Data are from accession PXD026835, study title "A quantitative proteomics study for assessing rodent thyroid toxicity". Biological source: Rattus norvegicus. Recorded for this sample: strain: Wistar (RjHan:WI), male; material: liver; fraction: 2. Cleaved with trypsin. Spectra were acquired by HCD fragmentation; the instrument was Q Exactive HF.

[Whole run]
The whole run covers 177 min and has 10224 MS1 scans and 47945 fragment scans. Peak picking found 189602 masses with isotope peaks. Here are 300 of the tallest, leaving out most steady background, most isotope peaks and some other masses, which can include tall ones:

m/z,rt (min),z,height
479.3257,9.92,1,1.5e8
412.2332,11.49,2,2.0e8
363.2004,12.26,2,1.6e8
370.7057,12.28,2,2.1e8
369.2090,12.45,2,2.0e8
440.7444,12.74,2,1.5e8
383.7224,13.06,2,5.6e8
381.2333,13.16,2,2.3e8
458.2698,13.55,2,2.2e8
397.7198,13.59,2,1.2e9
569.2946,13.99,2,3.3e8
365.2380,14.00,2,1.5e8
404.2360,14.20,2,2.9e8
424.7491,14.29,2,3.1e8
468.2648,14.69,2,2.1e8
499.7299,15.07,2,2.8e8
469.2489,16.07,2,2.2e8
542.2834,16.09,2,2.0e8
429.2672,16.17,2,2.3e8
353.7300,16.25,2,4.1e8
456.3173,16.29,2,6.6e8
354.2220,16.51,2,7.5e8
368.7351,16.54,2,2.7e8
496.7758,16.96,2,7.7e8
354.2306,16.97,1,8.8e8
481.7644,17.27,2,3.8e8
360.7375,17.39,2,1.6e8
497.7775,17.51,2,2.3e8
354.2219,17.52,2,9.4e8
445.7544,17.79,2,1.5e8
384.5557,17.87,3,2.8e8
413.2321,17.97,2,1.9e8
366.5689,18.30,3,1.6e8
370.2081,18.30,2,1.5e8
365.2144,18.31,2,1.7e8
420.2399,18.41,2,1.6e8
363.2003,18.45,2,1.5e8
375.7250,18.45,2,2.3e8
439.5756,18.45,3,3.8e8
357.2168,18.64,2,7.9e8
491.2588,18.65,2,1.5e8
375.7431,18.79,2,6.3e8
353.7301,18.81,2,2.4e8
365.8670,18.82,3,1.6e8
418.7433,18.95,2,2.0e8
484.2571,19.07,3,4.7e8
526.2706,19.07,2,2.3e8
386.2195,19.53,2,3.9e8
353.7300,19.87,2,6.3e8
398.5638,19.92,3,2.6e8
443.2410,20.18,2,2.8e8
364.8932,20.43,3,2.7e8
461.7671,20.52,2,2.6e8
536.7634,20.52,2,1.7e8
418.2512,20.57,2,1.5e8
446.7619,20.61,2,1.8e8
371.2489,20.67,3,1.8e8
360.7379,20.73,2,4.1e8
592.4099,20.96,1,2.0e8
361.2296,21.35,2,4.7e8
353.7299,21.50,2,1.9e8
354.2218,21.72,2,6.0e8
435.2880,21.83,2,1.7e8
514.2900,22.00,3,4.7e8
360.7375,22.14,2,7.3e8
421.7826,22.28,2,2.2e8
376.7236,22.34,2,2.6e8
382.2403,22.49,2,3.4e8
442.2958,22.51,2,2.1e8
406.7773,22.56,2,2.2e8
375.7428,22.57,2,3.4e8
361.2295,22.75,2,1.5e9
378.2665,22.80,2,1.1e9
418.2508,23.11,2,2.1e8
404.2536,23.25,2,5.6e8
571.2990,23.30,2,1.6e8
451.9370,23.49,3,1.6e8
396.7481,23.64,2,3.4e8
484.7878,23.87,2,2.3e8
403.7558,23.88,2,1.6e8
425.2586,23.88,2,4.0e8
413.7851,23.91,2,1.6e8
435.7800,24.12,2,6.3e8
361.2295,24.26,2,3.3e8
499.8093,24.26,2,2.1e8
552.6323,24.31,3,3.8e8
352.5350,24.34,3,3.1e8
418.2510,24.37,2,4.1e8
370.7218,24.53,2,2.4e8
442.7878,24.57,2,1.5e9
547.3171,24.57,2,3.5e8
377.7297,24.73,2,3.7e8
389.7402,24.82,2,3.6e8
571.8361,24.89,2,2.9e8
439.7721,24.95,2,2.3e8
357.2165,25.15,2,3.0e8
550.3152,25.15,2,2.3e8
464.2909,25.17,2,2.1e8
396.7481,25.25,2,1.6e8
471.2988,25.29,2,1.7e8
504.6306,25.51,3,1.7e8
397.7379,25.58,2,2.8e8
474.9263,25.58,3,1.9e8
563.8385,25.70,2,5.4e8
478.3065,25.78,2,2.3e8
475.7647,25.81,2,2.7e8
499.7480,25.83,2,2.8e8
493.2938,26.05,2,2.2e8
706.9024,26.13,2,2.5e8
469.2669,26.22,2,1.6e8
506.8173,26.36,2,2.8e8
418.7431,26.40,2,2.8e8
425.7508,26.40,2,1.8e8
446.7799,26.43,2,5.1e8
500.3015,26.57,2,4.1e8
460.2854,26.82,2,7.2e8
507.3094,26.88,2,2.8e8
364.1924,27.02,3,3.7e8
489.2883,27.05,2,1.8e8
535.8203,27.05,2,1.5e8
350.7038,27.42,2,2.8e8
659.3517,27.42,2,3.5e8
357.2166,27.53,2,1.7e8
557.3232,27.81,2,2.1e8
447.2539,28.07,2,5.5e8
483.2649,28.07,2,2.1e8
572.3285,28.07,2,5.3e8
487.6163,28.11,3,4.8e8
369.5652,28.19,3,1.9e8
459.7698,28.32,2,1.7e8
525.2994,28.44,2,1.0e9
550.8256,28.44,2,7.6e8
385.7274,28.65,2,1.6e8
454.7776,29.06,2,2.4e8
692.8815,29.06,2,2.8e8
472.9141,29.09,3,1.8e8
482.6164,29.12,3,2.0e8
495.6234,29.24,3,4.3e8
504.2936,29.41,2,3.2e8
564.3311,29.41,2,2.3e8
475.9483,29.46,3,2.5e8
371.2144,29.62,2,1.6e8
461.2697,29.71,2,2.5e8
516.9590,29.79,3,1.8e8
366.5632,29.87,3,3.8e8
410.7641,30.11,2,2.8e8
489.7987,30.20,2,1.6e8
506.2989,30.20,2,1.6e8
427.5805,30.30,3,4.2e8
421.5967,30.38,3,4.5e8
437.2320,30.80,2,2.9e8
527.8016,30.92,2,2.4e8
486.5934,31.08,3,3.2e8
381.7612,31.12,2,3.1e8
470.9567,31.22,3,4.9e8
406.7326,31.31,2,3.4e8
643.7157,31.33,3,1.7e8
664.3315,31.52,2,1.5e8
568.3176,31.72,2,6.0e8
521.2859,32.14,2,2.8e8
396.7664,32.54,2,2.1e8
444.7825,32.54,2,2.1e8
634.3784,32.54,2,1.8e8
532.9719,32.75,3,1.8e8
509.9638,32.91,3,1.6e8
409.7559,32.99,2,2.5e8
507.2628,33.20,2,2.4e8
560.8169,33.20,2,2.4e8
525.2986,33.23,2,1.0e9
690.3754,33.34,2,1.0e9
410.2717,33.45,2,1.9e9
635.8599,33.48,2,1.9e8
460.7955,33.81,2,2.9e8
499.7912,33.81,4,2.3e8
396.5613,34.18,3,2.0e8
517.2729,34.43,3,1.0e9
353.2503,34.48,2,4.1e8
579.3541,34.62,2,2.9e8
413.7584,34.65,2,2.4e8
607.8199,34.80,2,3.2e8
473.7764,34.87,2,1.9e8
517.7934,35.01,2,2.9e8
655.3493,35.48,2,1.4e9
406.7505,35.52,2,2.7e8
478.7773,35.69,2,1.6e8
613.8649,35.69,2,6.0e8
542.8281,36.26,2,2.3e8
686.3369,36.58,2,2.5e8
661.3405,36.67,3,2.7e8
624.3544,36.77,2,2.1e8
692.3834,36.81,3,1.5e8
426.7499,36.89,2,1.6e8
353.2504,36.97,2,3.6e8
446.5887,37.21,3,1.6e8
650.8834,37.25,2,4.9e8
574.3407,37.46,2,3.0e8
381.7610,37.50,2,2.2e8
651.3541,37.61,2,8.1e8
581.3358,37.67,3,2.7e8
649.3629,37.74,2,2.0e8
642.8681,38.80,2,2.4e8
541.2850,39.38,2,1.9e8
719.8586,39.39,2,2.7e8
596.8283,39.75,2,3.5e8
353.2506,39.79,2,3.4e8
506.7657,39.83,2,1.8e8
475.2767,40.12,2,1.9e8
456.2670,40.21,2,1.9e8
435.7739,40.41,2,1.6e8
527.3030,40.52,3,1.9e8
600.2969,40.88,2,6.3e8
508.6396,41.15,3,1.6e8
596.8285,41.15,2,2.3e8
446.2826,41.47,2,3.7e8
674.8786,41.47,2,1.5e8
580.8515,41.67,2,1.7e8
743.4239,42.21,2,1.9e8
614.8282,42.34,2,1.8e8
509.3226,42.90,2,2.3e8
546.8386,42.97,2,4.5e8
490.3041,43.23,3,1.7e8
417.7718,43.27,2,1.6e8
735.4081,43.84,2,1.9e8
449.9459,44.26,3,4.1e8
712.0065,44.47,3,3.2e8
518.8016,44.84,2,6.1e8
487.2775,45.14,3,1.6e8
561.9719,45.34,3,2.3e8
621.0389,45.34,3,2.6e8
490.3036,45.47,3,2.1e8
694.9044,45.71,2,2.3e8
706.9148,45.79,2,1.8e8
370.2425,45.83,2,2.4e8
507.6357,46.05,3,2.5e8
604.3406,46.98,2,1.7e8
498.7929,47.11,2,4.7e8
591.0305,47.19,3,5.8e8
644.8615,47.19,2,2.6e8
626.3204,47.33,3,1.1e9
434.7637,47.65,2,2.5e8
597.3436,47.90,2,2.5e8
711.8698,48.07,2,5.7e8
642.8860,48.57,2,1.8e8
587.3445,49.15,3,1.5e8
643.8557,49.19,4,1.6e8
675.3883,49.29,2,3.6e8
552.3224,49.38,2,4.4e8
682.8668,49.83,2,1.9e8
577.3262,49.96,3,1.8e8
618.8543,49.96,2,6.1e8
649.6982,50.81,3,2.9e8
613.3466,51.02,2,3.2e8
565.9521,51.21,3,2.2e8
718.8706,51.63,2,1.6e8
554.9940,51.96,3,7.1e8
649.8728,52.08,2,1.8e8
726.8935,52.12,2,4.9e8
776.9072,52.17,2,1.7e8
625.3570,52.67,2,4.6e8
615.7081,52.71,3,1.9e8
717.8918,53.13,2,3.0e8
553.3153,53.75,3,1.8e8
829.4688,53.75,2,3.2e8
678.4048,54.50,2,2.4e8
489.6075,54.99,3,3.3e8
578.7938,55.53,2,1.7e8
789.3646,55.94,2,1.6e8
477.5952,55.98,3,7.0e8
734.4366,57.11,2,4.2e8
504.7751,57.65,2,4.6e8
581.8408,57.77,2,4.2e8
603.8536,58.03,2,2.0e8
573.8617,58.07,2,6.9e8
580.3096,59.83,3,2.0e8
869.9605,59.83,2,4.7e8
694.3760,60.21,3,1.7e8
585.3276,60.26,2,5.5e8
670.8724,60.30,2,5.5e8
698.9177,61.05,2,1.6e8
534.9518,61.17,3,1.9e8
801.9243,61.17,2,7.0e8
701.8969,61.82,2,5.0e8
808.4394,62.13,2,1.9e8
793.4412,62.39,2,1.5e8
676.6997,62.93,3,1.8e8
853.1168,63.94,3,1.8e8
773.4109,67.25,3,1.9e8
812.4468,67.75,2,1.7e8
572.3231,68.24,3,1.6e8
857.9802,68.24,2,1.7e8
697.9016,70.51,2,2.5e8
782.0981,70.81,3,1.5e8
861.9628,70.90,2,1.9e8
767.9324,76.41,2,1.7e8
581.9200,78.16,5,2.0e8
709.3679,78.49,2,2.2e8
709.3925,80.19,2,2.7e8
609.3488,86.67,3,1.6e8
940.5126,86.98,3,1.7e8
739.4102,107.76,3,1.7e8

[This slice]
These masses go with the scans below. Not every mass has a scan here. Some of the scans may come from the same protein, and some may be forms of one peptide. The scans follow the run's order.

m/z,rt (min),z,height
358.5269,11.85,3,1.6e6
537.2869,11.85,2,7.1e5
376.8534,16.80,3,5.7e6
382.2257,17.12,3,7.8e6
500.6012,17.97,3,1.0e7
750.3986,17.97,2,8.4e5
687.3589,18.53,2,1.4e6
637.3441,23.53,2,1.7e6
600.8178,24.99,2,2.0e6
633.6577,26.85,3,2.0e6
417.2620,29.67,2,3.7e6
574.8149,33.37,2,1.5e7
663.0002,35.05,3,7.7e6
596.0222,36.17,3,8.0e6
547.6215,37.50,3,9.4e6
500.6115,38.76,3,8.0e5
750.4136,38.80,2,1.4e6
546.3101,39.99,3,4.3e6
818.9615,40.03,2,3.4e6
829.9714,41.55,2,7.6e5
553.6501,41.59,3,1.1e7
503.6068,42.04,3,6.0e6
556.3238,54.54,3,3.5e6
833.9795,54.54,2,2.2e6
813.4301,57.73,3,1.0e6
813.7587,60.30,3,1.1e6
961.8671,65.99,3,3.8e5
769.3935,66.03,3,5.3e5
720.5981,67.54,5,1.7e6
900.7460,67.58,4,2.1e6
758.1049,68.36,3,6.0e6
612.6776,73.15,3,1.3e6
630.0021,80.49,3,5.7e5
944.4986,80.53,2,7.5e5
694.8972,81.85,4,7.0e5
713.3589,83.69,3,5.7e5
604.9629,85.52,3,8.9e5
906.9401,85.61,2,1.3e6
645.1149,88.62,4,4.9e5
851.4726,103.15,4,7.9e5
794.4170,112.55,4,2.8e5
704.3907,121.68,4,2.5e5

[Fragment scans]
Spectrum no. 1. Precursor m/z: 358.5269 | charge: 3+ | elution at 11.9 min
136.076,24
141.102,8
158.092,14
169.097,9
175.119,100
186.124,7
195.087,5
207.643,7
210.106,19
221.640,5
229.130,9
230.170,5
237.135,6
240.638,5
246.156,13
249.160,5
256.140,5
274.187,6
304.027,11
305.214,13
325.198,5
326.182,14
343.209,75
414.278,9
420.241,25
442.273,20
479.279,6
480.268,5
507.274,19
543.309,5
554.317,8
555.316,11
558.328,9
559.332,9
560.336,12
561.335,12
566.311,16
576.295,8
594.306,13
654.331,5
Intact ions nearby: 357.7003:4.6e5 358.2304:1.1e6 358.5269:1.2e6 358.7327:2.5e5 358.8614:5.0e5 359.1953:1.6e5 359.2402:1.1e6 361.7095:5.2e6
Fragment assignments:
| m/z | ion |
|---|---|
| 175.12 | y1 |
| 246.16 | y2 |
| 343.21 | y3 |
| 480.27 | y4 |
| 240.64 | y4²⁺ |
| 654.33 | y6 |
| 420.24 | b1 |
| 507.27 | b2 |
| 594.31 | b3 |
| 158.09 | y1-NH3 |
| 229.13 | y2-NH3 |
| 325.20 | y3-H2O |
| 326.18 | y3-NH3 |
| 576.30 | b3-H2O |
| 479.28 | a2 |
| 566.31 | a3 |
| 141.10 | int PA-CO |
| 169.10 | int PA |
| 305.21 | cleaved tag |
Putative peptide: [TMTpro]-DSSHPAR [very high]
From: Na(+)/H(+) exchange regulatory cofactor NHE-RF3 (Pdzk1, Q9JJ40)

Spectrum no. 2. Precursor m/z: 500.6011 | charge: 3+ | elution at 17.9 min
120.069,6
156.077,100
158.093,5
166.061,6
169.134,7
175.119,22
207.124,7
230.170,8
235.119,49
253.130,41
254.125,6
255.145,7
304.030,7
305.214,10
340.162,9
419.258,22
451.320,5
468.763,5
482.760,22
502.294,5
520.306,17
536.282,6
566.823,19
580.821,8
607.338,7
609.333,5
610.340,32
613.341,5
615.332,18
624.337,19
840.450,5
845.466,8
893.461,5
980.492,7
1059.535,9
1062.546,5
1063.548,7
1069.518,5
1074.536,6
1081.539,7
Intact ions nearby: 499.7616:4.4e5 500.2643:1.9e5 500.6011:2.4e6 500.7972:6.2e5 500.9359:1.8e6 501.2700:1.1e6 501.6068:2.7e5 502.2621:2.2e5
Fragment assignments:
| m/z | ion |
|---|---|
| 156.08 | y1 |
| 253.13 | y2 |
| 340.16 | y3 |
| 536.28 | y5 |
| 893.46 | y8 |
| 980.49 | y9 |
| 1081.54 | y10 |
| 419.26 | b1 |
| 520.31 | b2 |
| 607.34 | b3 |
| 482.76 | b6²⁺ |
| 580.82 | b8²⁺ |
| 624.34 | b9²⁺ |
| 235.12 | y2-H2O |
| 502.29 | b2-H2O |
| 615.33 | b9-H2O²⁺ |
| 305.21 | cleaved tag |
Putative peptide: [TMTpro]-NTSSNRPVSPH [very high]
From: Succinate dehydrogenase cytochrome b560 subunit, mitochondrial (Sdhc, F7FI92)

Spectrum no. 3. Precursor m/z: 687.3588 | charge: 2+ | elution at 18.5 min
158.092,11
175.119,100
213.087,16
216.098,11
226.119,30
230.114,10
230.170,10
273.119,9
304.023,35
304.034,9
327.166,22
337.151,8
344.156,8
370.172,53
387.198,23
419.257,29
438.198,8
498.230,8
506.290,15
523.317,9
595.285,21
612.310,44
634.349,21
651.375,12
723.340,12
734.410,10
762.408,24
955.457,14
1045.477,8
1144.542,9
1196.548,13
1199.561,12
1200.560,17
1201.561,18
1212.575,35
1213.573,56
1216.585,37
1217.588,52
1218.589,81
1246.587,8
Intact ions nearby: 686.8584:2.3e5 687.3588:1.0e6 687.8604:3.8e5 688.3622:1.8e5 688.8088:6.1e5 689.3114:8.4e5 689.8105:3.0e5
Fragment assignments:
| m/z | ion |
|---|---|
| 175.12 | y1 |
| 387.20 | y3 |
| 612.31 | y5 |
| 955.46 | y8 |
| 419.26 | b1 |
| 506.29 | b2 |
| 634.35 | b3 |
| 762.41 | b4 |
| 158.09 | y1-NH3 |
| 273.12 | y2-NH3 |
| 370.17 | y3-NH3 |
| 498.23 | y4-NH3 |
| 595.29 | y5-NH3 |
| 723.34 | y6-NH3 |
| 734.41 | a4 |
| 213.09 | int PD |
| 216.10 | int SQ |
| 226.12 | int QP |
| 344.16 | int SQQ |
| 438.20 | int PQPD |
Putative peptide: [TMTpro]-NSQQPQPDR [very high]
From: Cordon-bleu WH2 repeat protein-like 1 (Cobll1, A0A8I5ZL13)

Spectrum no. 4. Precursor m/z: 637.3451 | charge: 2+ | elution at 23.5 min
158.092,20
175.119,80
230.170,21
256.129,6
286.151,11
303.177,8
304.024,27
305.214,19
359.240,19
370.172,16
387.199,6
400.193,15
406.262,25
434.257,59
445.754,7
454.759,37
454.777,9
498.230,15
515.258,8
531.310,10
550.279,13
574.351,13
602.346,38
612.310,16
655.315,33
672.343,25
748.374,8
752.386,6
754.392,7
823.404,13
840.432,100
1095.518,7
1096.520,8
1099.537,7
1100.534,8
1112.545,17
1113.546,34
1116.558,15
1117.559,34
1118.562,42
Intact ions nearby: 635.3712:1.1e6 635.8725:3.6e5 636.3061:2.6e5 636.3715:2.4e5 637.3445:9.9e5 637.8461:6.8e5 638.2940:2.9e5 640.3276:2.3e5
Fragment assignments:
| m/z | ion |
|---|---|
| 175.12 | y1 |
| 303.18 | y2 |
| 672.34 | y6 |
| 840.43 | y8 |
| 434.26 | b1 |
| 531.31 | b2 |
| 602.35 | b3 |
| 158.09 | y1-NH3 |
| 286.15 | y2-NH3 |
| 400.19 | y3-NH3 |
| 655.32 | y6-NH3 |
| 823.40 | y8-NH3 |
| 406.26 | a1 |
| 574.35 | a3 |
| 256.13 | int PGT |
| 370.17 | int PGTN |
| 498.23 | int PGTNQ |
| 305.21 | cleaved tag |
Putative peptide: [TMTpro]-EPAPGTNQR [very high]
From: COP9 signalosome subunit 7A (Cops7a, G3V8Z9)

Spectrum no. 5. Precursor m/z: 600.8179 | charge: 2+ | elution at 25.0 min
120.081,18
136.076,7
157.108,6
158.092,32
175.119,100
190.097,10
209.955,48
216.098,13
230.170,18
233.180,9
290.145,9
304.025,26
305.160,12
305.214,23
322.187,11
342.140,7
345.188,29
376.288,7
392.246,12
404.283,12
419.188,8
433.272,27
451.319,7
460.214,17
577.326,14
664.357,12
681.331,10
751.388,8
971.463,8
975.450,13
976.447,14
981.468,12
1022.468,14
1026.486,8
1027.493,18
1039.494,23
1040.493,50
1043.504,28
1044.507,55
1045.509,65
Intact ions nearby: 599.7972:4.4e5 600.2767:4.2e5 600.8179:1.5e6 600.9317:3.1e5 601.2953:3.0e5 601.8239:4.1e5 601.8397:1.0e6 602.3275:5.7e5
Fragment assignments:
| m/z | ion |
|---|---|
| 175.12 | y1 |
| 322.19 | y2 |
| 681.33 | y6 |
| 392.25 | b1 |
| 577.33 | b3 |
| 664.36 | b4 |
| 751.39 | b5 |
| 157.11 | y1-H2O |
| 158.09 | y1-NH3 |
| 305.16 | y2-NH3 |
| 120.08 | F immonium |
| 305.21 | cleaved tag |
Putative peptide: [TMTpro]-SQGSSQFR [very high]
From: Serine/threonine-protein phosphatase 2A 56 kDa regulatory subunit (Ppp2r5a, D3ZDI7)

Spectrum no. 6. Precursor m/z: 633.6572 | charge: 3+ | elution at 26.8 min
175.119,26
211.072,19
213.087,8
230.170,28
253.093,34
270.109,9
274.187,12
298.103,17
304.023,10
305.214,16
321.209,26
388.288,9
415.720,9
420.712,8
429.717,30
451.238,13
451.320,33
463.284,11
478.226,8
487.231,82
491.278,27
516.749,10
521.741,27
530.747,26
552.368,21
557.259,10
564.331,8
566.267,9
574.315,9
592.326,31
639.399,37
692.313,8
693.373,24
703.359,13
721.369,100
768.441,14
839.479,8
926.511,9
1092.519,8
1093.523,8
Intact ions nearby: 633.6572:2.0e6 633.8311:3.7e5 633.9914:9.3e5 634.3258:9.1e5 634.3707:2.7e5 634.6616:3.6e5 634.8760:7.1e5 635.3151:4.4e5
Fragment assignments:
| m/z | ion |
|---|---|
| 451.32 | y1 |
| 552.37 | y2 |
| 639.40 | y3 |
| 768.44 | y4 |
| 839.48 | y5 |
| 926.51 | y6 |
| 491.28 | b2 |
| 592.33 | b3 |
| 721.37 | b4 |
| 429.72 | b5²⁺ |
| 487.23 | b6²⁺ |
| 530.75 | b7²⁺ |
| 566.27 | b8²⁺ |
| 574.32 | b3-H2O |
| 703.36 | b4-H2O |
| 420.71 | b5-H2O²⁺ |
| 478.23 | b6-H2O²⁺ |
| 521.74 | b7-H2O²⁺ |
| 557.26 | b8-H2O²⁺ |
| 463.28 | a2 |
| 564.33 | a3 |
| 693.37 | a4 |
| 253.09 | int HD |
| 305.21 | cleaved tag |
Putative peptide: [TMTpro]-GETEHDSAESTK[TMTpro] [very high]
From: Na(+)/H(+) exchange regulatory cofactor NHE-RF3 (Pdzk1, Q9JJ40)

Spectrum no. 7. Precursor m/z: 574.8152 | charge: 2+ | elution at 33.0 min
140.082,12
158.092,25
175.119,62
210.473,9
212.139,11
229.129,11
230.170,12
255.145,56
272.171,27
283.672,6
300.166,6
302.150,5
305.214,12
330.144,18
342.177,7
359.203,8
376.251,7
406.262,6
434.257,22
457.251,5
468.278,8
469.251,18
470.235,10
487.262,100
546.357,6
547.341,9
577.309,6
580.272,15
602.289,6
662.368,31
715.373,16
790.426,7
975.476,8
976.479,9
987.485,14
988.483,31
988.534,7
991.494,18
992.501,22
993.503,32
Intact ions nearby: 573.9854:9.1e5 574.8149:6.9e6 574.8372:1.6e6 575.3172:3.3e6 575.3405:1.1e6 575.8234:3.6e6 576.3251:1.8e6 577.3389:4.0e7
Fragment assignments:
| m/z | ion |
|---|---|
| 175.12 | y1 |
| 272.17 | y2 |
| 359.20 | y3 |
| 487.26 | y4 |
| 602.29 | y5 |
| 715.37 | y6 |
| 434.26 | b1 |
| 547.34 | b2 |
| 662.37 | b3 |
| 790.43 | b4 |
| 158.09 | y1-NH3 |
| 255.15 | y2-NH3 |
| 342.18 | y3-NH3 |
| 469.25 | y4-H2O |
| 470.24 | y4-NH3 |
| 406.26 | a1 |
| 305.21 | cleaved tag |
Putative peptide: [TMTpro]-ELDQSPR [very high]
From: Na(+)/H(+) exchange regulatory cofactor NHE-RF3 (Pdzk1, Q9JJ40)

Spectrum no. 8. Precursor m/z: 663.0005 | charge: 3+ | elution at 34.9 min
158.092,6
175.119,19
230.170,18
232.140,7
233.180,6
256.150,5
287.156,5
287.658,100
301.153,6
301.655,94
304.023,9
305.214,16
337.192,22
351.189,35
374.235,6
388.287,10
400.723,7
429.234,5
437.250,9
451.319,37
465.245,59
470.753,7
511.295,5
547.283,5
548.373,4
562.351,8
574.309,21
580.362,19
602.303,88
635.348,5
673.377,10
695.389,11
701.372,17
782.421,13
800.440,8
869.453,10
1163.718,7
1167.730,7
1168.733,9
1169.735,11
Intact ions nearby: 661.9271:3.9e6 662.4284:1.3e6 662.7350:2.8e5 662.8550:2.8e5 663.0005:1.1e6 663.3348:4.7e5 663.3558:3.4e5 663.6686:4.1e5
Fragment assignments:
| m/z | ion |
|---|---|
| 451.32 | y1 |
| 580.36 | y2 |
| 695.39 | y3 |
| 782.42 | y4 |
| 869.45 | y5 |
| 465.25 | b1 |
| 602.30 | b2 |
| 301.66 | b2²⁺ |
| 701.37 | b3 |
| 351.19 | b3²⁺ |
| 800.44 | b4 |
| 400.72 | b4²⁺ |
| 429.23 | b5²⁺ |
| 562.35 | y2-H2O |
| 470.75 | b6-H2O²⁺ |
| 437.25 | a1 |
| 574.31 | a2 |
| 673.38 | a3 |
| 305.21 | cleaved tag |
Putative peptide: [TMTpro]-C[Carbamidomethyl]HVVGTC[Carbamidomethyl]SSDEK[TMTpro] [very high]
From: 15-oxoprostaglandin 13-reductase (Ptgr3, D4A264)

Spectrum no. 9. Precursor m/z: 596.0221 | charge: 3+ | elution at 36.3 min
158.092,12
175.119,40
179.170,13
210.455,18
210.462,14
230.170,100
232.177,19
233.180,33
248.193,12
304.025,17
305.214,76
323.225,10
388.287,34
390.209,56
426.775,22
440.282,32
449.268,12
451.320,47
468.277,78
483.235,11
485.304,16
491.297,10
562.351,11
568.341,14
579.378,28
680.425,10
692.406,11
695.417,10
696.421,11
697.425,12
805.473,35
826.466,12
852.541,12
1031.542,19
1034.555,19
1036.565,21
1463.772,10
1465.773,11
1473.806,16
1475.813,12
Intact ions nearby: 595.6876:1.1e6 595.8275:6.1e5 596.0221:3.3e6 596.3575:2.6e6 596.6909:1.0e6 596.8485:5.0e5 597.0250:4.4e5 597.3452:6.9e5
Fragment assignments:
| m/z | ion |
|---|---|
| 579.38 | y2 |
| 805.47 | y4 |
| 852.54 | b2 |
| 426.78 | b2²⁺ |
| 491.30 | b3²⁺ |
| 562.35 | y2-NH3 |
| 305.21 | cleaved tag |
Putative peptide: [TMTpro]-K[TMTpro]DEPEK[TMTpro]Q [high]
From: Iron-sulfur cluster assembly enzyme ISCU (Iscu, F6T7V8)

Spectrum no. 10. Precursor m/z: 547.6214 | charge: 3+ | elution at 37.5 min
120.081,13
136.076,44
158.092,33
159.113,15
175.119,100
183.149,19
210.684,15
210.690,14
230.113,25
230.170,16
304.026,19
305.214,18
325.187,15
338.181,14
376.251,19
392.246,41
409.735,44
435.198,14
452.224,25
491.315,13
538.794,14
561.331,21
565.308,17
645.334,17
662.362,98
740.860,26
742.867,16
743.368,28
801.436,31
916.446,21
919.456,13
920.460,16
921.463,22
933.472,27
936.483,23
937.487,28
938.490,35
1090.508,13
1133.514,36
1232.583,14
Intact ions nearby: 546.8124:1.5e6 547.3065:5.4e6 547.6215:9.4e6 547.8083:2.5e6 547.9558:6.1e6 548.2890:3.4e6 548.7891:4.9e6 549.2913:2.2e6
Fragment assignments:
| m/z | ion |
|---|---|
| 175.12 | y1 |
| 338.18 | y2 |
| 452.22 | y3 |
| 565.31 | y4 |
| 662.36 | y5 |
| 409.74 | y6²⁺ |
| 392.25 | b1 |
| 491.32 | b2 |
| 158.09 | y1-NH3 |
| 435.20 | y3-NH3 |
| 645.33 | y5-NH3 |
| 801.44 | y6-NH3 |
| 1133.51 | y9-NH3 |
| 1232.58 | y10-NH3 |
| 325.19 | int PIN |
| 136.08 | Y immonium |
| 305.21 | cleaved tag |
Putative peptide: [TMTpro]-SVGC[Carbamidomethyl]DRPINYR [very high]
From: 15-oxoprostaglandin 13-reductase (Ptgr3, D4A264)

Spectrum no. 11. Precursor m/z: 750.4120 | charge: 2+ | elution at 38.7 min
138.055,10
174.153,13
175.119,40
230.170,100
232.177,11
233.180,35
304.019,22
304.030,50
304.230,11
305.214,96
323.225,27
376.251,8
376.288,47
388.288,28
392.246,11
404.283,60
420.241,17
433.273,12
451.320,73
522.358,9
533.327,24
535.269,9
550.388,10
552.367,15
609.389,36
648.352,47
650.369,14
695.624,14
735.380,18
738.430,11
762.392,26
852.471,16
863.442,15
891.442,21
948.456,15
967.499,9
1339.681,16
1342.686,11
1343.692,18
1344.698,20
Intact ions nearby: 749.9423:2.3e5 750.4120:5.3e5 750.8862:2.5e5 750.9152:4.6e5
Fragment assignments:
| m/z | ion |
|---|---|
| 451.32 | y1 |
| 552.37 | y2 |
| 609.39 | y3 |
| 738.43 | y4 |
| 852.47 | y5 |
| 967.50 | y6 |
| 404.28 | b1 |
| 533.33 | b2 |
| 648.35 | b3 |
| 762.39 | b4 |
| 891.44 | b5 |
| 948.46 | b6 |
| 376.29 | a1 |
| 863.44 | a5 |
| 305.21 | cleaved tag |
Putative peptide: [TMTpro]-VEDNEGTK[TMTpro] [very high]
From: N-acetylglutamate synthase (Nags, D4A904)

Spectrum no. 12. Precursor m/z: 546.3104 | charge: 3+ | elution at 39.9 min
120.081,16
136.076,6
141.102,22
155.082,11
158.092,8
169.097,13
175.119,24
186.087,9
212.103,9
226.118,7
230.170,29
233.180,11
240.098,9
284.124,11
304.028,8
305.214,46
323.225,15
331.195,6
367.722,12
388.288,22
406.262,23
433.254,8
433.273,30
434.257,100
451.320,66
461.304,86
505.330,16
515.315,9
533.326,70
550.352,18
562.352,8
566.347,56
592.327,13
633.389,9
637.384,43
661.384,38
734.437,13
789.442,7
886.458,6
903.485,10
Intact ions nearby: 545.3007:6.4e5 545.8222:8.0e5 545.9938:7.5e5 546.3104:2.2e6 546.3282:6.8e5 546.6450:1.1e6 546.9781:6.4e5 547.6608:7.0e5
Fragment assignments:
| m/z | ion |
|---|---|
| 451.32 | y1 |
| 566.35 | y2 |
| 637.38 | y3 |
| 734.44 | y4 |
| 367.72 | y4²⁺ |
| 434.26 | b1 |
| 533.33 | b2 |
| 661.38 | b3 |
| 789.44 | b4 |
| 903.49 | b6 |
| 515.32 | b2-H2O |
| 886.46 | b6-NH3 |
| 406.26 | a1 |
| 505.33 | a2 |
| 633.39 | a3 |
| 141.10 | int PA-CO |
| 155.08 | int GP |
| 158.09 | int QG-CO |
| 169.10 | int PA |
| 186.09 | int QG |
| 212.10 | int GGP |
| 226.12 | int GPA |
| 284.12 | int PAD |
| 305.21 | cleaved tag |
Putative peptide: [TMTpro]-EVQQGGPADK[TMTpro] [very high]
From: Na(+)/H(+) exchange regulatory cofactor NHE-RF3 (Pdzk1, Q9JJ40)

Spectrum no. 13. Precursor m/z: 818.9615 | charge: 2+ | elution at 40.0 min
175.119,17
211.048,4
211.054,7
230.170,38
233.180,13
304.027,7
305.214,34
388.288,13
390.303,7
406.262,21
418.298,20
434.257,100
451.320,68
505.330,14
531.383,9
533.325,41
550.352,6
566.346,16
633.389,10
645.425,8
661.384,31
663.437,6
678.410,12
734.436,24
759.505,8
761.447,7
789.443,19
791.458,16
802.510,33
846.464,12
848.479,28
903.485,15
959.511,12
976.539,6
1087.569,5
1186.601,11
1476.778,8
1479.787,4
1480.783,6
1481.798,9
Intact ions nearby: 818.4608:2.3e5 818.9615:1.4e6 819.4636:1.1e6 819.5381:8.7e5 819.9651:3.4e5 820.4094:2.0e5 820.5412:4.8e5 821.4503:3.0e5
Same neutral mass as scan 12, in a different charge state and at about the same time. The peaks in common include scan 12's b1, b2, b3, b4, b6, y1, y2 and y4.
Fragment assignments:
| m/z | ion |
|---|---|
| 451.32 | y1 |
| 566.35 | y2 |
| 734.44 | y4 |
| 791.46 | y5 |
| 848.48 | y6 |
| 976.54 | y7 |
| 434.26 | b1 |
| 533.33 | b2 |
| 661.38 | b3 |
| 789.44 | b4 |
| 846.46 | b5 |
| 903.49 | b6 |
| 1186.60 | b9 |
| 959.51 | y7-NH3 |
| 1087.57 | y8-NH3 |
| 406.26 | a1 |
| 505.33 | a2 |
| 633.39 | a3 |
| 761.45 | a4 |
| 305.21 | cleaved tag |
Putative peptide: [TMTpro]-EVQQGGPADK[TMTpro] [very high]
From: Na(+)/H(+) exchange regulatory cofactor NHE-RF3 (Pdzk1, Q9JJ40)

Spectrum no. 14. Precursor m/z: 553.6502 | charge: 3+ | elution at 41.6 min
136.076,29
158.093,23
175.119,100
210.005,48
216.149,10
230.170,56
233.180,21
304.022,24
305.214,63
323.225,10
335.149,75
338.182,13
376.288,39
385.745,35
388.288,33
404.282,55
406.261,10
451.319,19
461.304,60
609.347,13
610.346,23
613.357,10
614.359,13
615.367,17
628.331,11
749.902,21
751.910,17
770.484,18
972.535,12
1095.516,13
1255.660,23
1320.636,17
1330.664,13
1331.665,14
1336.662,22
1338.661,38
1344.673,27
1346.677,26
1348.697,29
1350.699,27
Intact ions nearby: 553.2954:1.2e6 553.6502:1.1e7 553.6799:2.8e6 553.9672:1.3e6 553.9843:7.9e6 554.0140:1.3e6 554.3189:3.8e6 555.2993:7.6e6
Fragment assignments:
| m/z | ion |
|---|---|
| 175.12 | y1 |
| 338.18 | y2 |
| 770.48 | y3 |
| 385.75 | y3²⁺ |
| 972.54 | y5 |
| 1255.66 | y8 |
| 628.33 | y8²⁺ |
| 404.28 | b1 |
| 461.30 | b2 |
| 158.09 | y1-NH3 |
| 376.29 | a1 |
| 136.08 | Y immonium |
| 305.21 | cleaved tag |
Putative peptide: [TMTpro]-VGPESDK[TMTpro]YR [very high]
From: Fibrinogen gamma chain (Fgg, P02680)

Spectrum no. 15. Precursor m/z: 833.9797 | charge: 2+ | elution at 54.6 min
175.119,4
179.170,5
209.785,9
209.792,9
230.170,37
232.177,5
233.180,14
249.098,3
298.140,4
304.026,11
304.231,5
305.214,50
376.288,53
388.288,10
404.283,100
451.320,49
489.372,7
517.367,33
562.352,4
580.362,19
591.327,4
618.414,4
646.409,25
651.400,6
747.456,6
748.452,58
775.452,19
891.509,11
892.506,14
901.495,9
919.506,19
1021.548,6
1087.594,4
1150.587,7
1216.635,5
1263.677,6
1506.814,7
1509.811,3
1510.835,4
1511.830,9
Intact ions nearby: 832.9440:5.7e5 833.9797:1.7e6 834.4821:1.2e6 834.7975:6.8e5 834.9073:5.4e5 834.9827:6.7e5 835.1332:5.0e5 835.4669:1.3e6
Fragment assignments:
| m/z | ion |
|---|---|
| 451.32 | y1 |
| 580.36 | y2 |
| 651.40 | y3 |
| 748.45 | y4 |
| 892.51 | y6 |
| 1021.55 | y7 |
| 1150.59 | y8 |
| 1263.68 | y9 |
| 404.28 | b1 |
| 517.37 | b2 |
| 646.41 | b3 |
| 775.45 | b4 |
| 919.51 | b6 |
| 1087.59 | b8 |
| 1216.64 | b9 |
| 562.35 | y2-H2O |
| 901.50 | b6-H2O |
| 376.29 | a1 |
| 489.37 | a2 |
| 618.41 | a3 |
| 747.46 | a4 |
| 891.51 | a6 |
| 298.14 | int PAE |
| 305.21 | cleaved tag |
Putative peptide: [TMTpro]-VIEEGSPAEK[TMTpro] [very high]
From: Na(+)/H(+) exchange regulatory cofactor NHE-RF3 (Pdzk1, Q9JJ40)

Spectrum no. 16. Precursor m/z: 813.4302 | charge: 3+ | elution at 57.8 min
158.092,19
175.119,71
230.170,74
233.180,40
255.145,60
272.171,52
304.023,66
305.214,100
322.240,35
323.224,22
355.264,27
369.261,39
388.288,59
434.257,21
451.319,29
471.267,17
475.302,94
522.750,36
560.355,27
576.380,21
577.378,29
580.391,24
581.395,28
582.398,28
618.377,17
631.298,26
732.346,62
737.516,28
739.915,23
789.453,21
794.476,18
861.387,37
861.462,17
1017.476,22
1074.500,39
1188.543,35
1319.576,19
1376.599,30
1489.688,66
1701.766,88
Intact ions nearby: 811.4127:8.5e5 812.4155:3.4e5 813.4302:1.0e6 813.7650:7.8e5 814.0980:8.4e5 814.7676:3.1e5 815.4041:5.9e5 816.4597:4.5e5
Fragment assignments:
| m/z | ion |
|---|---|
| 175.12 | y1 |
| 272.17 | y2 |
| 471.27 | y4 |
| 631.30 | y5 |
| 732.35 | y6 |
| 861.39 | y7 |
| 1017.48 | y9 |
| 1074.50 | y10 |
| 1188.54 | y11 |
| 1319.58 | y12 |
| 1376.60 | y13 |
| 1489.69 | y14 |
| 1701.77 | y16 |
| 737.52 | b1 |
| 369.26 | b1²⁺ |
| 475.30 | b3²⁺ |
| 560.36 | b5²⁺ |
| 739.92 | b9²⁺ |
| 789.45 | b10²⁺ |
| 158.09 | y1-NH3 |
| 255.15 | y2-NH3 |
| 305.21 | cleaved tag |
Putative peptide: [TMTpro]-K[TMTpro]PDLGMNGGVETC[Carbamidomethyl]AQPR [very high]
From: Na(+)/H(+) exchange regulatory cofactor NHE-RF3 (Pdzk1, Q9JJ40)

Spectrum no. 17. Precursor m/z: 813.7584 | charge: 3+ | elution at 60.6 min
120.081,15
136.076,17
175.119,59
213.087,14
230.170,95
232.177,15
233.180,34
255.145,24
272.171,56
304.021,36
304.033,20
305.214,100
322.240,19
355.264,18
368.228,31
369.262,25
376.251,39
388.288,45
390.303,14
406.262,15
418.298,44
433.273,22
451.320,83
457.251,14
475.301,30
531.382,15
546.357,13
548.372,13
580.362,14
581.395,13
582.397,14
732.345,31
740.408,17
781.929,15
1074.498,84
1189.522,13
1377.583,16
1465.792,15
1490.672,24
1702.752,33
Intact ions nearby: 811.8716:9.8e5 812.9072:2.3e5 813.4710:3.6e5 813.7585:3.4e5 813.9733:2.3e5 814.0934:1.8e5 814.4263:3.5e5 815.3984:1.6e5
Compared with scan 16, this peptide measures about 0.98 Da heavier. Shared peaks include scan 16's b1²⁺, b3²⁺, y1, y2, y6 and y10. Shifted by that mass, divided by the ion's charge: scan 16's b9²⁺ to 740.41, y11 to 1189.52, y13 to 1377.58, y14 to 1490.67, y16 to 1702.75.
Fragment assignments:
| m/z | ion |
|---|---|
| 175.12 | y1 |
| 272.17 | y2 |
| 732.35 | y6 |
| 1074.50 | y10 |
| 1189.52 | y11 |
| 1377.58 | y13 |
| 1490.67 | y14 |
| 1702.75 | y16 |
| 369.26 | b1²⁺ |
| 475.30 | b3²⁺ |
| 740.41 | b9²⁺ |
| 255.15 | y2-NH3 |
| 305.21 | cleaved tag |
Putative peptide: [TMTpro]-K[TMTpro]PDLGMN[Deamidated]GGVETC[Carbamidomethyl]AQPR [very high]
From: Na(+)/H(+) exchange regulatory cofactor NHE-RF3 (Pdzk1, Q9JJ40)

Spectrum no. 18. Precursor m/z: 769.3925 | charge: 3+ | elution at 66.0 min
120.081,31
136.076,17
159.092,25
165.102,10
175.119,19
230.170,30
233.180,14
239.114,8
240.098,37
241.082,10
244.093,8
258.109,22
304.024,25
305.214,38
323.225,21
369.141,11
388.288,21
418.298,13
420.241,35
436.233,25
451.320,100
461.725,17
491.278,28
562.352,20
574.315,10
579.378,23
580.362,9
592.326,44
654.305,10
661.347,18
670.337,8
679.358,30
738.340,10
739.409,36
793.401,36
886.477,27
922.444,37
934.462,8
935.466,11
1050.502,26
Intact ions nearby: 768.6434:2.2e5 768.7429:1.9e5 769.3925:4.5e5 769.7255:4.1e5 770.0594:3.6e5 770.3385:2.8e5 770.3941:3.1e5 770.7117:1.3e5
Fragment assignments:
| m/z | ion |
|---|---|
| 451.32 | y1 |
| 579.38 | y2 |
| 739.41 | y3 |
| 886.48 | y4 |
| 420.24 | b1 |
| 491.28 | b2 |
| 592.33 | b3 |
| 679.36 | b4 |
| 793.40 | b5 |
| 922.44 | b6 |
| 1050.50 | b7 |
| 562.35 | y2-NH3 |
| 574.32 | b3-H2O |
| 661.35 | b4-H2O |
| 240.10 | int EQ-H2O |
| 244.09 | int NE |
| 258.11 | int EQ |
| 120.08 | F immonium |
| 305.21 | cleaved tag |
Putative peptide: [TMTpro]-DATSNEQQELFC[Carbamidomethyl]QK[TMTpro] [very high]
From: Serine/threonine-protein phosphatase 2A 56 kDa regulatory subunit (Ppp2r5a, D3ZDI7)

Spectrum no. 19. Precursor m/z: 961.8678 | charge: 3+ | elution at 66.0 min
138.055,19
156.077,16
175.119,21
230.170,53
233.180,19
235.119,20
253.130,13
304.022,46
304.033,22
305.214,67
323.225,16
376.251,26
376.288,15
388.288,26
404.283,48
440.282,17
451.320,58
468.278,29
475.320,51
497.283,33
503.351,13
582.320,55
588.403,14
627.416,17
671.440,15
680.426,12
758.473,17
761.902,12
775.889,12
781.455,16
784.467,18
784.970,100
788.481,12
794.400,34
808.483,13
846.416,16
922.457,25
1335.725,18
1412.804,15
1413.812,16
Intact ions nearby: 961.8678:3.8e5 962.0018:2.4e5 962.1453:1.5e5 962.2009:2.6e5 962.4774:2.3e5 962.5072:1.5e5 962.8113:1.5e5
Fragment assignments:
| m/z | ion |
|---|---|
| 451.32 | y1 |
| 680.43 | y3 |
| 808.48 | y5 |
| 1335.73 | y10 |
| 468.28 | b1 |
| 582.32 | b2 |
| 794.40 | b4 |
| 922.46 | b5 |
| 440.28 | a1 |
| 627.42 | int PPK[TMTpro] |
| 305.21 | cleaved tag |
Putative peptide: [TMTpro]-YNPDQPPK[TMTpro]PGMIEGATQK[TMTpro] [high]
From: Fibrinogen gamma chain (Fgg, P02680)

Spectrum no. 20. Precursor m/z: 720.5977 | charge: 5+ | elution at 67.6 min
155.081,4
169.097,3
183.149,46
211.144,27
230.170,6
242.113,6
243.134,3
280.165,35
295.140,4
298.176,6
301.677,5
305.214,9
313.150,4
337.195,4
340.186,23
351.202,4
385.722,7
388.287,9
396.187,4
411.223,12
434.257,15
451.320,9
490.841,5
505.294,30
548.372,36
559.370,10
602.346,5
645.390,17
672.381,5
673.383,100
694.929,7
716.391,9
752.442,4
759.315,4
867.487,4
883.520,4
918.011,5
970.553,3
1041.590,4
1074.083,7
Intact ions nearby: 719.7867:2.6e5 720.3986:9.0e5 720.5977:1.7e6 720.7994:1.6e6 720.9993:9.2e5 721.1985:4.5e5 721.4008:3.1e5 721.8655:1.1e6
Fragment assignments:
| m/z | ion |
|---|---|
| 451.32 | y1 |
| 548.37 | y2 |
| 490.84 | y3²⁺ |
| 559.37 | y4²⁺ |
| 645.39 | y6²⁺ |
| 694.93 | y7²⁺ |
| 752.44 | y8²⁺ |
| 867.49 | y10²⁺ |
| 918.01 | y11²⁺ |
| 1074.08 | y15²⁺ |
| 716.39 | y15³⁺ |
| 434.26 | b1 |
| 505.29 | b2 |
| 602.35 | b3 |
| 673.38 | b4 |
| 883.52 | b6 |
| 970.55 | b7 |
| 1041.59 | b8 |
| 155.08 | int PG |
| 169.10 | int AP |
| 183.15 | int PI-CO |
| 211.14 | int PI |
| 242.11 | int PGS |
| 243.13 | int LE |
| 280.17 | int PIS-H2O |
| 298.18 | int PIS |
| 313.15 | int APGS |
| 340.19 | int PLE |
| 411.22 | int APLE |
| 305.21 | cleaved tag |
Putative peptide: [TMTpro]-EAPAPISAPLEAPGSATTEDVGDHK[TMTpro]PK[TMTpro] isolated at M+1 [very high]
From: Na(+)/H(+) exchange regulatory cofactor NHE-RF3 (Pdzk1, Q9JJ40)

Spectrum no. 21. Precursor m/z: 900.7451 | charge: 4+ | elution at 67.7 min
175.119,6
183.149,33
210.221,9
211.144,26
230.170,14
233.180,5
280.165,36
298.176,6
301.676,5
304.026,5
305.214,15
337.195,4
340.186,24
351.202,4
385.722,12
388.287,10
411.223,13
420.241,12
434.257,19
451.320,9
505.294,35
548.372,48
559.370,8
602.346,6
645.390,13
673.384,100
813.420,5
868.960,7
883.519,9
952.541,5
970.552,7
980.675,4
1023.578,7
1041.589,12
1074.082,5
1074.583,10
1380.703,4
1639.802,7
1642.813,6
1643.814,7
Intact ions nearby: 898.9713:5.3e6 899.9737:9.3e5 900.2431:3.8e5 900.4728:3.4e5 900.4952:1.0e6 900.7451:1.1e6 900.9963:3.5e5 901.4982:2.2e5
Fragment assignments:
| m/z | ion |
|---|---|
| 451.32 | y1 |
| 548.37 | y2 |
| 980.68 | y3 |
| 559.37 | y4²⁺ |
| 645.39 | y6²⁺ |
| 1074.08 | y15²⁺ |
| 434.26 | b1 |
| 505.29 | b2 |
| 602.35 | b3 |
| 673.38 | b4 |
| 883.52 | b6 |
| 970.55 | b7 |
| 1041.59 | b8 |
| 952.54 | b7-H2O |
| 1023.58 | b8-H2O |
| 183.15 | int PI-CO |
| 211.14 | int PI |
| 280.17 | int PIS-H2O |
| 298.18 | int PIS |
| 340.19 | int PLE |
| 411.22 | int APLE |
| 305.21 | cleaved tag |
| 1074.58 | y15²⁺ isotope |
Putative peptide: [TMTpro]-EAPAPISAPLEAPGSATTEDVGDHK[TMTpro]PK[TMTpro] isolated at M+2 [very high]
From: Na(+)/H(+) exchange regulatory cofactor NHE-RF3 (Pdzk1, Q9JJ40)

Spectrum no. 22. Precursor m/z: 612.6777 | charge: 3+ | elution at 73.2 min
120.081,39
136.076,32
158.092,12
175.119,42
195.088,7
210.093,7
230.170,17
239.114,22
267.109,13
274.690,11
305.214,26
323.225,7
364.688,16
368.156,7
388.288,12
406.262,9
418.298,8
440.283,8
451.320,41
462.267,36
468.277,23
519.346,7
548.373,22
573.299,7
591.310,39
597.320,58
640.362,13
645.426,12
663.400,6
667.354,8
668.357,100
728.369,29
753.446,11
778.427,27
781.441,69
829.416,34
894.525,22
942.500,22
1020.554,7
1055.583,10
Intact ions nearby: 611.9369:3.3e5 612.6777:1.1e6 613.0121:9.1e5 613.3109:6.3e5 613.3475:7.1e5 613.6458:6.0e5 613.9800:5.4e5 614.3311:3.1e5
Fragment assignments:
| m/z | ion |
|---|---|
| 175.12 | y1 |
| 462.27 | y4 |
| 591.31 | y5 |
| 728.37 | y6 |
| 364.69 | y6²⁺ |
| 829.42 | y7 |
| 942.50 | y8 |
| 1055.58 | y9 |
| 468.28 | b1 |
| 597.32 | b2 |
| 668.36 | b3 |
| 781.44 | b4 |
| 894.53 | b5 |
| 158.09 | y1-NH3 |
| 573.30 | y5-H2O |
| 440.28 | a1 |
| 640.36 | a3 |
| 753.45 | a4 |
| 239.11 | int TH |
| 267.11 | int HE |
| 368.16 | int THE |
| 136.08 | Y immonium |
| 305.21 | cleaved tag |
Putative peptide: [TMTpro]-YEALLLTHESSIR [very high]
From: Fibrinogen gamma chain (Fgg, P02680)

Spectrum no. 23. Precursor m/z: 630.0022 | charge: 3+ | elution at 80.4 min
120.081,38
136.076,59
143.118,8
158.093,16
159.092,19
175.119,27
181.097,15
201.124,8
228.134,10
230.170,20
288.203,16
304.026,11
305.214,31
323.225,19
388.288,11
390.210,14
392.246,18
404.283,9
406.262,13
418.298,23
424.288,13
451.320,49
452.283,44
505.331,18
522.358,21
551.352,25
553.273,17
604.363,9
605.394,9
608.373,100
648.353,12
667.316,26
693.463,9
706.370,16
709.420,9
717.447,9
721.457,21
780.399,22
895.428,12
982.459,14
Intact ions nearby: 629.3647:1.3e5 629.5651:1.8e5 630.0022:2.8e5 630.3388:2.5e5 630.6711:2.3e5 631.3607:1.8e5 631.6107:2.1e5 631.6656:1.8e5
Fragment assignments:
| m/z | ion |
|---|---|
| 175.12 | y1 |
| 390.21 | y4 |
| 553.27 | y5 |
| 667.32 | y6 |
| 780.40 | y7 |
| 895.43 | y8 |
| 982.46 | y9 |
| 452.28 | b1 |
| 551.35 | b2 |
| 608.37 | b3 |
| 721.46 | b4 |
| 158.09 | y1-NH3 |
| 424.29 | a1 |
| 693.46 | a4 |
| 228.13 | int IN |
| 120.08 | F immonium |
| 136.08 | Y immonium |
| 305.21 | cleaved tag |
Putative peptide: [TMTpro]-FVGINASDINYSAGR [very high]
From: 15-oxoprostaglandin 13-reductase (Ptgr3, D4A264)

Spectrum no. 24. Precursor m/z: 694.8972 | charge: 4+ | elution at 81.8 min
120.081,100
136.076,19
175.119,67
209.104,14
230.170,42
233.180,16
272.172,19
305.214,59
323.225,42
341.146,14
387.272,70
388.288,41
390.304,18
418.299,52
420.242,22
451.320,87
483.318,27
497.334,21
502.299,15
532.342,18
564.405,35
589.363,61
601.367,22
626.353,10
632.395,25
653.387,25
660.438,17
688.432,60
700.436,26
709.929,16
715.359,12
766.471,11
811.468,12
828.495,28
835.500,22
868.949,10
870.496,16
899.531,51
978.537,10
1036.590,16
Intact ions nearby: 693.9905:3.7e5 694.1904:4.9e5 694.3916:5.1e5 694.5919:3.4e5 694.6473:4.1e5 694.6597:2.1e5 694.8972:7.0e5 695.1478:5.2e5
Fragment assignments:
| m/z | ion |
|---|---|
| 175.12 | y1 |
| 387.27 | y3 |
| 502.30 | y4 |
| 601.37 | y5 |
| 700.44 | y6 |
| 828.50 | y7 |
| 899.53 | y8 |
| 1036.59 | y9 |
| 418.30 | b1 |
| 532.34 | b2 |
| 589.36 | b3 |
| 688.43 | b4 |
| 835.50 | b5 |
| 870.50 | b10²⁺ |
| 626.35 | b11³⁺ |
| 811.47 | y7-NH3 |
| 390.30 | a1 |
| 660.44 | a4 |
| 209.10 | int HA |
| 120.08 | F immonium |
| 305.21 | cleaved tag |
Putative peptide: [TMTpro]-INGVFVDK[TMTpro]EEHAQVVDLVR isolated at M+1 [very high]
From: Na(+)/H(+) exchange regulatory cofactor NHE-RF3 (Pdzk1, Q9JJ40)

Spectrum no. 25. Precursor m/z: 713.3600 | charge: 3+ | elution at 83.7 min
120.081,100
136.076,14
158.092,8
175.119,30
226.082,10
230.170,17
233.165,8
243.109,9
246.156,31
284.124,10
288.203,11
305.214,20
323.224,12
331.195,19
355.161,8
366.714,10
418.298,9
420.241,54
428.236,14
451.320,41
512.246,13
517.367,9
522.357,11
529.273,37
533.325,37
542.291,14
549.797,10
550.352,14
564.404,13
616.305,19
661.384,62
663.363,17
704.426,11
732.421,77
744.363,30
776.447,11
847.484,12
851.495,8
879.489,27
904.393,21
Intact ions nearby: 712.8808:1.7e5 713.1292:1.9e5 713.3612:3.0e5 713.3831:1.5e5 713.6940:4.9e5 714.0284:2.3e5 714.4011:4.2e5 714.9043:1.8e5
Fragment assignments:
| m/z | ion |
|---|---|
| 175.12 | y1 |
| 246.16 | y2 |
| 529.27 | y5 |
| 616.31 | y6 |
| 744.36 | y8 |
| 904.39 | y9 |
| 420.24 | b1 |
| 533.33 | b2 |
| 661.38 | b3 |
| 732.42 | b4 |
| 879.49 | b5 |
| 158.09 | y1-NH3 |
| 512.25 | y5-NH3 |
| 704.43 | a4 |
| 851.50 | a5 |
| 243.11 | int NQ |
| 284.12 | int PGE |
| 355.16 | int PGEA |
| 120.08 | F immonium |
| 305.21 | cleaved tag |
Putative peptide: [TMTpro]-DIQAFLNQC[Carbamidomethyl]GASPGEAR [very high]
From: N-acetylglutamate synthase (Nags, D4A904)

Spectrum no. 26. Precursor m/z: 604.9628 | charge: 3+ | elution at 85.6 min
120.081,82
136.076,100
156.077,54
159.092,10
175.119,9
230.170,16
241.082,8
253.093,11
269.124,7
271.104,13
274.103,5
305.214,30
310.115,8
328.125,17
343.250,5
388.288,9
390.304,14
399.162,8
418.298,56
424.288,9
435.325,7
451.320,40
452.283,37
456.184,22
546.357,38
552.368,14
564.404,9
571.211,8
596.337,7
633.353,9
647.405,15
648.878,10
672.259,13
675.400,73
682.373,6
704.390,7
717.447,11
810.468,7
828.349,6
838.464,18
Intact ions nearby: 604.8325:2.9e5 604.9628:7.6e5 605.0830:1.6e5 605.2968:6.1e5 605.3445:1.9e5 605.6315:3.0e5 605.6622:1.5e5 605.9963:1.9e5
Fragment assignments:
| m/z | ion |
|---|---|
| 156.08 | y1 |
| 271.10 | y2 |
| 328.13 | y3 |
| 399.16 | y4 |
| 456.18 | y5 |
| 571.21 | y6 |
| 672.26 | y7 |
| 828.35 | y9 |
| 418.30 | b1 |
| 546.36 | b2 |
| 675.40 | b3 |
| 838.46 | b4 |
| 253.09 | y2-H2O |
| 310.12 | y3-H2O |
| 390.30 | a1 |
| 647.41 | a3 |
| 810.47 | a4 |
| 274.10 | int TDG |
| 120.08 | F immonium |
| 136.08 | Y immonium |
| 305.21 | cleaved tag |
Putative peptide: [TMTpro]-LQEYFGVTDGAGDH [very high]
From: Inosine triphosphate pyrophosphatase (Itpa, D3ZW55)

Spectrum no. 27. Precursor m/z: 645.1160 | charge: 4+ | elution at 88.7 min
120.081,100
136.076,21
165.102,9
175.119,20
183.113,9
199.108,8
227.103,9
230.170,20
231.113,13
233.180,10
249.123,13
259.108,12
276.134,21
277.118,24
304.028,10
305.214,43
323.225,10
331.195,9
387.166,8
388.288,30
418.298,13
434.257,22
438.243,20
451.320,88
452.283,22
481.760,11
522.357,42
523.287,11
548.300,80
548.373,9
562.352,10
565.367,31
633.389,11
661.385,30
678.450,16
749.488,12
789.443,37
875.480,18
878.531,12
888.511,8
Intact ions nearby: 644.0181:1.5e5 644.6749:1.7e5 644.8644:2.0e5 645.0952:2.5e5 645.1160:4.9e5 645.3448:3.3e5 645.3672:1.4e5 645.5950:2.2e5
Fragment assignments: nothing assigned
Putative peptide: unassigned

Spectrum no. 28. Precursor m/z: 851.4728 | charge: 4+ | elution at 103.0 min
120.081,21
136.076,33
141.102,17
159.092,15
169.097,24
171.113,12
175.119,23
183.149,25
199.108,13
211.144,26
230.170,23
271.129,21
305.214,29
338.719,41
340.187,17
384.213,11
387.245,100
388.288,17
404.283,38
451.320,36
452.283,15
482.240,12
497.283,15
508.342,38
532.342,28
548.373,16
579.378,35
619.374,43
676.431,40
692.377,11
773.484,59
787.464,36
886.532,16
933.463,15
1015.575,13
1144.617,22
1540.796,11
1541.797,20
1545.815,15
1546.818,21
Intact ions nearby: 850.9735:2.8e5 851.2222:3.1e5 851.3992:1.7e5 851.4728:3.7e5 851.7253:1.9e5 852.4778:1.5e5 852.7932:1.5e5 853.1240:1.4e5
Fragment assignments:
| m/z | ion |
|---|---|
| 451.32 | y1 |
| 508.34 | y2 |
| 579.38 | y3 |
| 676.43 | y4 |
| 338.72 | y4²⁺ |
| 773.48 | y5 |
| 387.25 | y5²⁺ |
| 404.28 | b1 |
| 532.34 | b2 |
| 619.37 | b3 |
| 787.46 | b5 |
| 886.53 | b6 |
| 1015.58 | b7 |
| 1144.62 | b8 |
| 141.10 | int PA-CO |
| 169.10 | int PA |
| 171.11 | int AV |
| 183.15 | int PL-CO |
| 199.11 | int TP |
| 211.14 | int PL |
| 340.19 | int PLE |
| 482.24 | int PPWT |
| 692.38 | int PPWTPL |
| 159.09 | W immonium |
| 305.21 | cleaved tag |
Putative peptide: [TMTpro]-VQSPAVEEPPWTPLPTPLESPAPPAGK[TMTpro] isolated at M+2 [high]
From: N-acetylglutamate synthase (Nags, D4A904)

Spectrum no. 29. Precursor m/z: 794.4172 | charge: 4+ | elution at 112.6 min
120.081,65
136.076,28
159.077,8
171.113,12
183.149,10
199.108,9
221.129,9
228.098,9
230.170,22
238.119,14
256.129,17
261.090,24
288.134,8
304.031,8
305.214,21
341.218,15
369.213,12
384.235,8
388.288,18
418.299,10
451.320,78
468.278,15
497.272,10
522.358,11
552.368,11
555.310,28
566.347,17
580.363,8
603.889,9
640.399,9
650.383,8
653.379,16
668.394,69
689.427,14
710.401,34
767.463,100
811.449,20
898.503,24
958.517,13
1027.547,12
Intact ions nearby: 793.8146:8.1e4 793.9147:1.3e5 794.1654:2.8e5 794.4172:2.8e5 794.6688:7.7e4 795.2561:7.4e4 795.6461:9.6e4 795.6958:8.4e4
Fragment assignments: nothing assigned
Putative peptide: none found

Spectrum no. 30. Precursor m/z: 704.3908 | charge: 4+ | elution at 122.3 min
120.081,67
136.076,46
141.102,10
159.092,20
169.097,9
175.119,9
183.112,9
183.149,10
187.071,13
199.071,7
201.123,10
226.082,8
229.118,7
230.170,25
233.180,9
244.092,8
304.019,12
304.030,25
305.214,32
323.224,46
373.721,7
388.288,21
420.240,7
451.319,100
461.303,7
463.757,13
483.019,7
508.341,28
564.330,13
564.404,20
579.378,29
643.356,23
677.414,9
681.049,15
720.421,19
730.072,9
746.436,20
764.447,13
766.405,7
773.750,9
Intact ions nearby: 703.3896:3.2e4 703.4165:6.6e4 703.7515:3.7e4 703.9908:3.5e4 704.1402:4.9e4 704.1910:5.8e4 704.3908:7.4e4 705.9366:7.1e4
Fragment assignments: nothing assigned
Putative peptide: no peptide assigned

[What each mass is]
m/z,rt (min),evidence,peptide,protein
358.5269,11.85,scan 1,[TMTpro]-DSSHPAR,Pdzk1
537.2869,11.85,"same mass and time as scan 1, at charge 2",[TMTpro]-DSSHPAR,Pdzk1
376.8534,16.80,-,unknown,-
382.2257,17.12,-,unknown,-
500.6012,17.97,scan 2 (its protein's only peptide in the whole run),[TMTpro]-NTSSNRPVSPH,Sdhc (rests on one peptide)
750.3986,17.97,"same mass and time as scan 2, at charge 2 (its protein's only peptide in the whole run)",[TMTpro]-NTSSNRPVSPH,Sdhc (rests on one peptide)
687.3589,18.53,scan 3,[TMTpro]-NSQQPQPDR,Cobll1
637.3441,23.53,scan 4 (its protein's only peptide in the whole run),[TMTpro]-EPAPGTNQR,Cops7a (rests on one peptide)
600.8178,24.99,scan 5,[TMTpro]-SQGSSQFR,Ppp2r5a
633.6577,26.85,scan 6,[TMTpro]-GETEHDSAESTK[TMTpro],Pdzk1
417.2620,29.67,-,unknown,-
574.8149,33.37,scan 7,[TMTpro]-ELDQSPR,Pdzk1
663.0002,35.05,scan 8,[TMTpro]-C[Carbamidomethyl]HVVGTC[Carbamidomethyl]SSDEK[TMTpro],Ptgr3
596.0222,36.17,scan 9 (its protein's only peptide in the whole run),[TMTpro]-K[TMTpro]DEPEK[TMTpro]Q,Iscu (rests on one peptide)
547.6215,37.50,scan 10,[TMTpro]-SVGC[Carbamidomethyl]DRPINYR,Ptgr3
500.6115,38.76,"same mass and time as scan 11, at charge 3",[TMTpro]-VEDNEGTK[TMTpro],Nags
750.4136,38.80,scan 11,[TMTpro]-VEDNEGTK[TMTpro],Nags
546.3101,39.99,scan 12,[TMTpro]-EVQQGGPADK[TMTpro],Pdzk1
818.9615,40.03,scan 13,[TMTpro]-EVQQGGPADK[TMTpro],Pdzk1
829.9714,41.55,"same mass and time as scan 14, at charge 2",[TMTpro]-VGPESDK[TMTpro]YR,Fgg
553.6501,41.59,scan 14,[TMTpro]-VGPESDK[TMTpro]YR,Fgg
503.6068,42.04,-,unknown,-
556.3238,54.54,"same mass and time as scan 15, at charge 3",[TMTpro]-VIEEGSPAEK[TMTpro],Pdzk1
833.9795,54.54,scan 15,[TMTpro]-VIEEGSPAEK[TMTpro],Pdzk1
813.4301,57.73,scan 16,[TMTpro]-K[TMTpro]PDLGMNGGVETC[Carbamidomethyl]AQPR,Pdzk1
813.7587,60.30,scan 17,[TMTpro]-K[TMTpro]PDLGMN[Deamidated]GGVETC[Carbamidomethyl]AQPR,Pdzk1
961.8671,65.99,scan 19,[TMTpro]-YNPDQPPK[TMTpro]PGMIEGATQK[TMTpro],Fgg
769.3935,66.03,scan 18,[TMTpro]-DATSNEQQELFC[Carbamidomethyl]QK[TMTpro],Ppp2r5a
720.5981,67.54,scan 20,[TMTpro]-EAPAPISAPLEAPGSATTEDVGDHK[TMTpro]PK[TMTpro] isolated at M+1,Pdzk1
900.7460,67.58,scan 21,[TMTpro]-EAPAPISAPLEAPGSATTEDVGDHK[TMTpro]PK[TMTpro] isolated at M+2,Pdzk1
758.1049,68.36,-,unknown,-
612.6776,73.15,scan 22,[TMTpro]-YEALLLTHESSIR,Fgg
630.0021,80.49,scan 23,[TMTpro]-FVGINASDINYSAGR,Ptgr3
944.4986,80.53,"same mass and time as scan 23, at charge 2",[TMTpro]-FVGINASDINYSAGR,Ptgr3
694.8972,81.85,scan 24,[TMTpro]-INGVFVDK[TMTpro]EEHAQVVDLVR isolated at M+1,Pdzk1
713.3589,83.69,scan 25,[TMTpro]-DIQAFLNQC[Carbamidomethyl]GASPGEAR,Nags
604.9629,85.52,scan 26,[TMTpro]-LQEYFGVTDGAGDH,Itpa
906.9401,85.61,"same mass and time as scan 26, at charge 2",[TMTpro]-LQEYFGVTDGAGDH,Itpa
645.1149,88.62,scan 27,unknown,-
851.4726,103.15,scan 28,[TMTpro]-VQSPAVEEPPWTPLPTPLESPAPPAGK[TMTpro] isolated at M+2,Nags
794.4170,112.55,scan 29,unknown,-
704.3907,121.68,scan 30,unknown,-

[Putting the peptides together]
- Scans 1, 6, 7, 12, 13, 15, 16, 17, 20, 21 and 24: 8 peptides of Na(+)/H(+) exchange regulatory cofactor NHE-RF3 (Pdzk1, Q9JJ40). These scans cover residues 37-46, 58-76, 104-110, 118-134, 351-377, 405-414 and 486-504 of its 523 residues.
- Scans 5 and 18: 2 peptides of Serine/threonine-protein phosphatase 2A 56 kDa regulatory subunit (Ppp2r5a, D3ZDI7). These scans cover residues 38-45 and 61-74 of its 486 residues.
- Scans 8, 10 and 23: 3 peptides of 15-oxoprostaglandin 13-reductase (Ptgr3, D4A264). These scans cover residues 71-85, 198-209 and 215-225 of its 377 residues.
- Scans 11, 25 and 28: 3 peptides of N-acetylglutamate synthase (Nags, D4A904). These scans cover residues 113-120, 123-149 and 155-171 of its 584 residues.
- Scans 14, 19 and 22: 3 peptides of Fibrinogen gamma chain (Fgg, P02680). These scans cover residues 94-111, 122-134 and 293-301 of its 445 residues.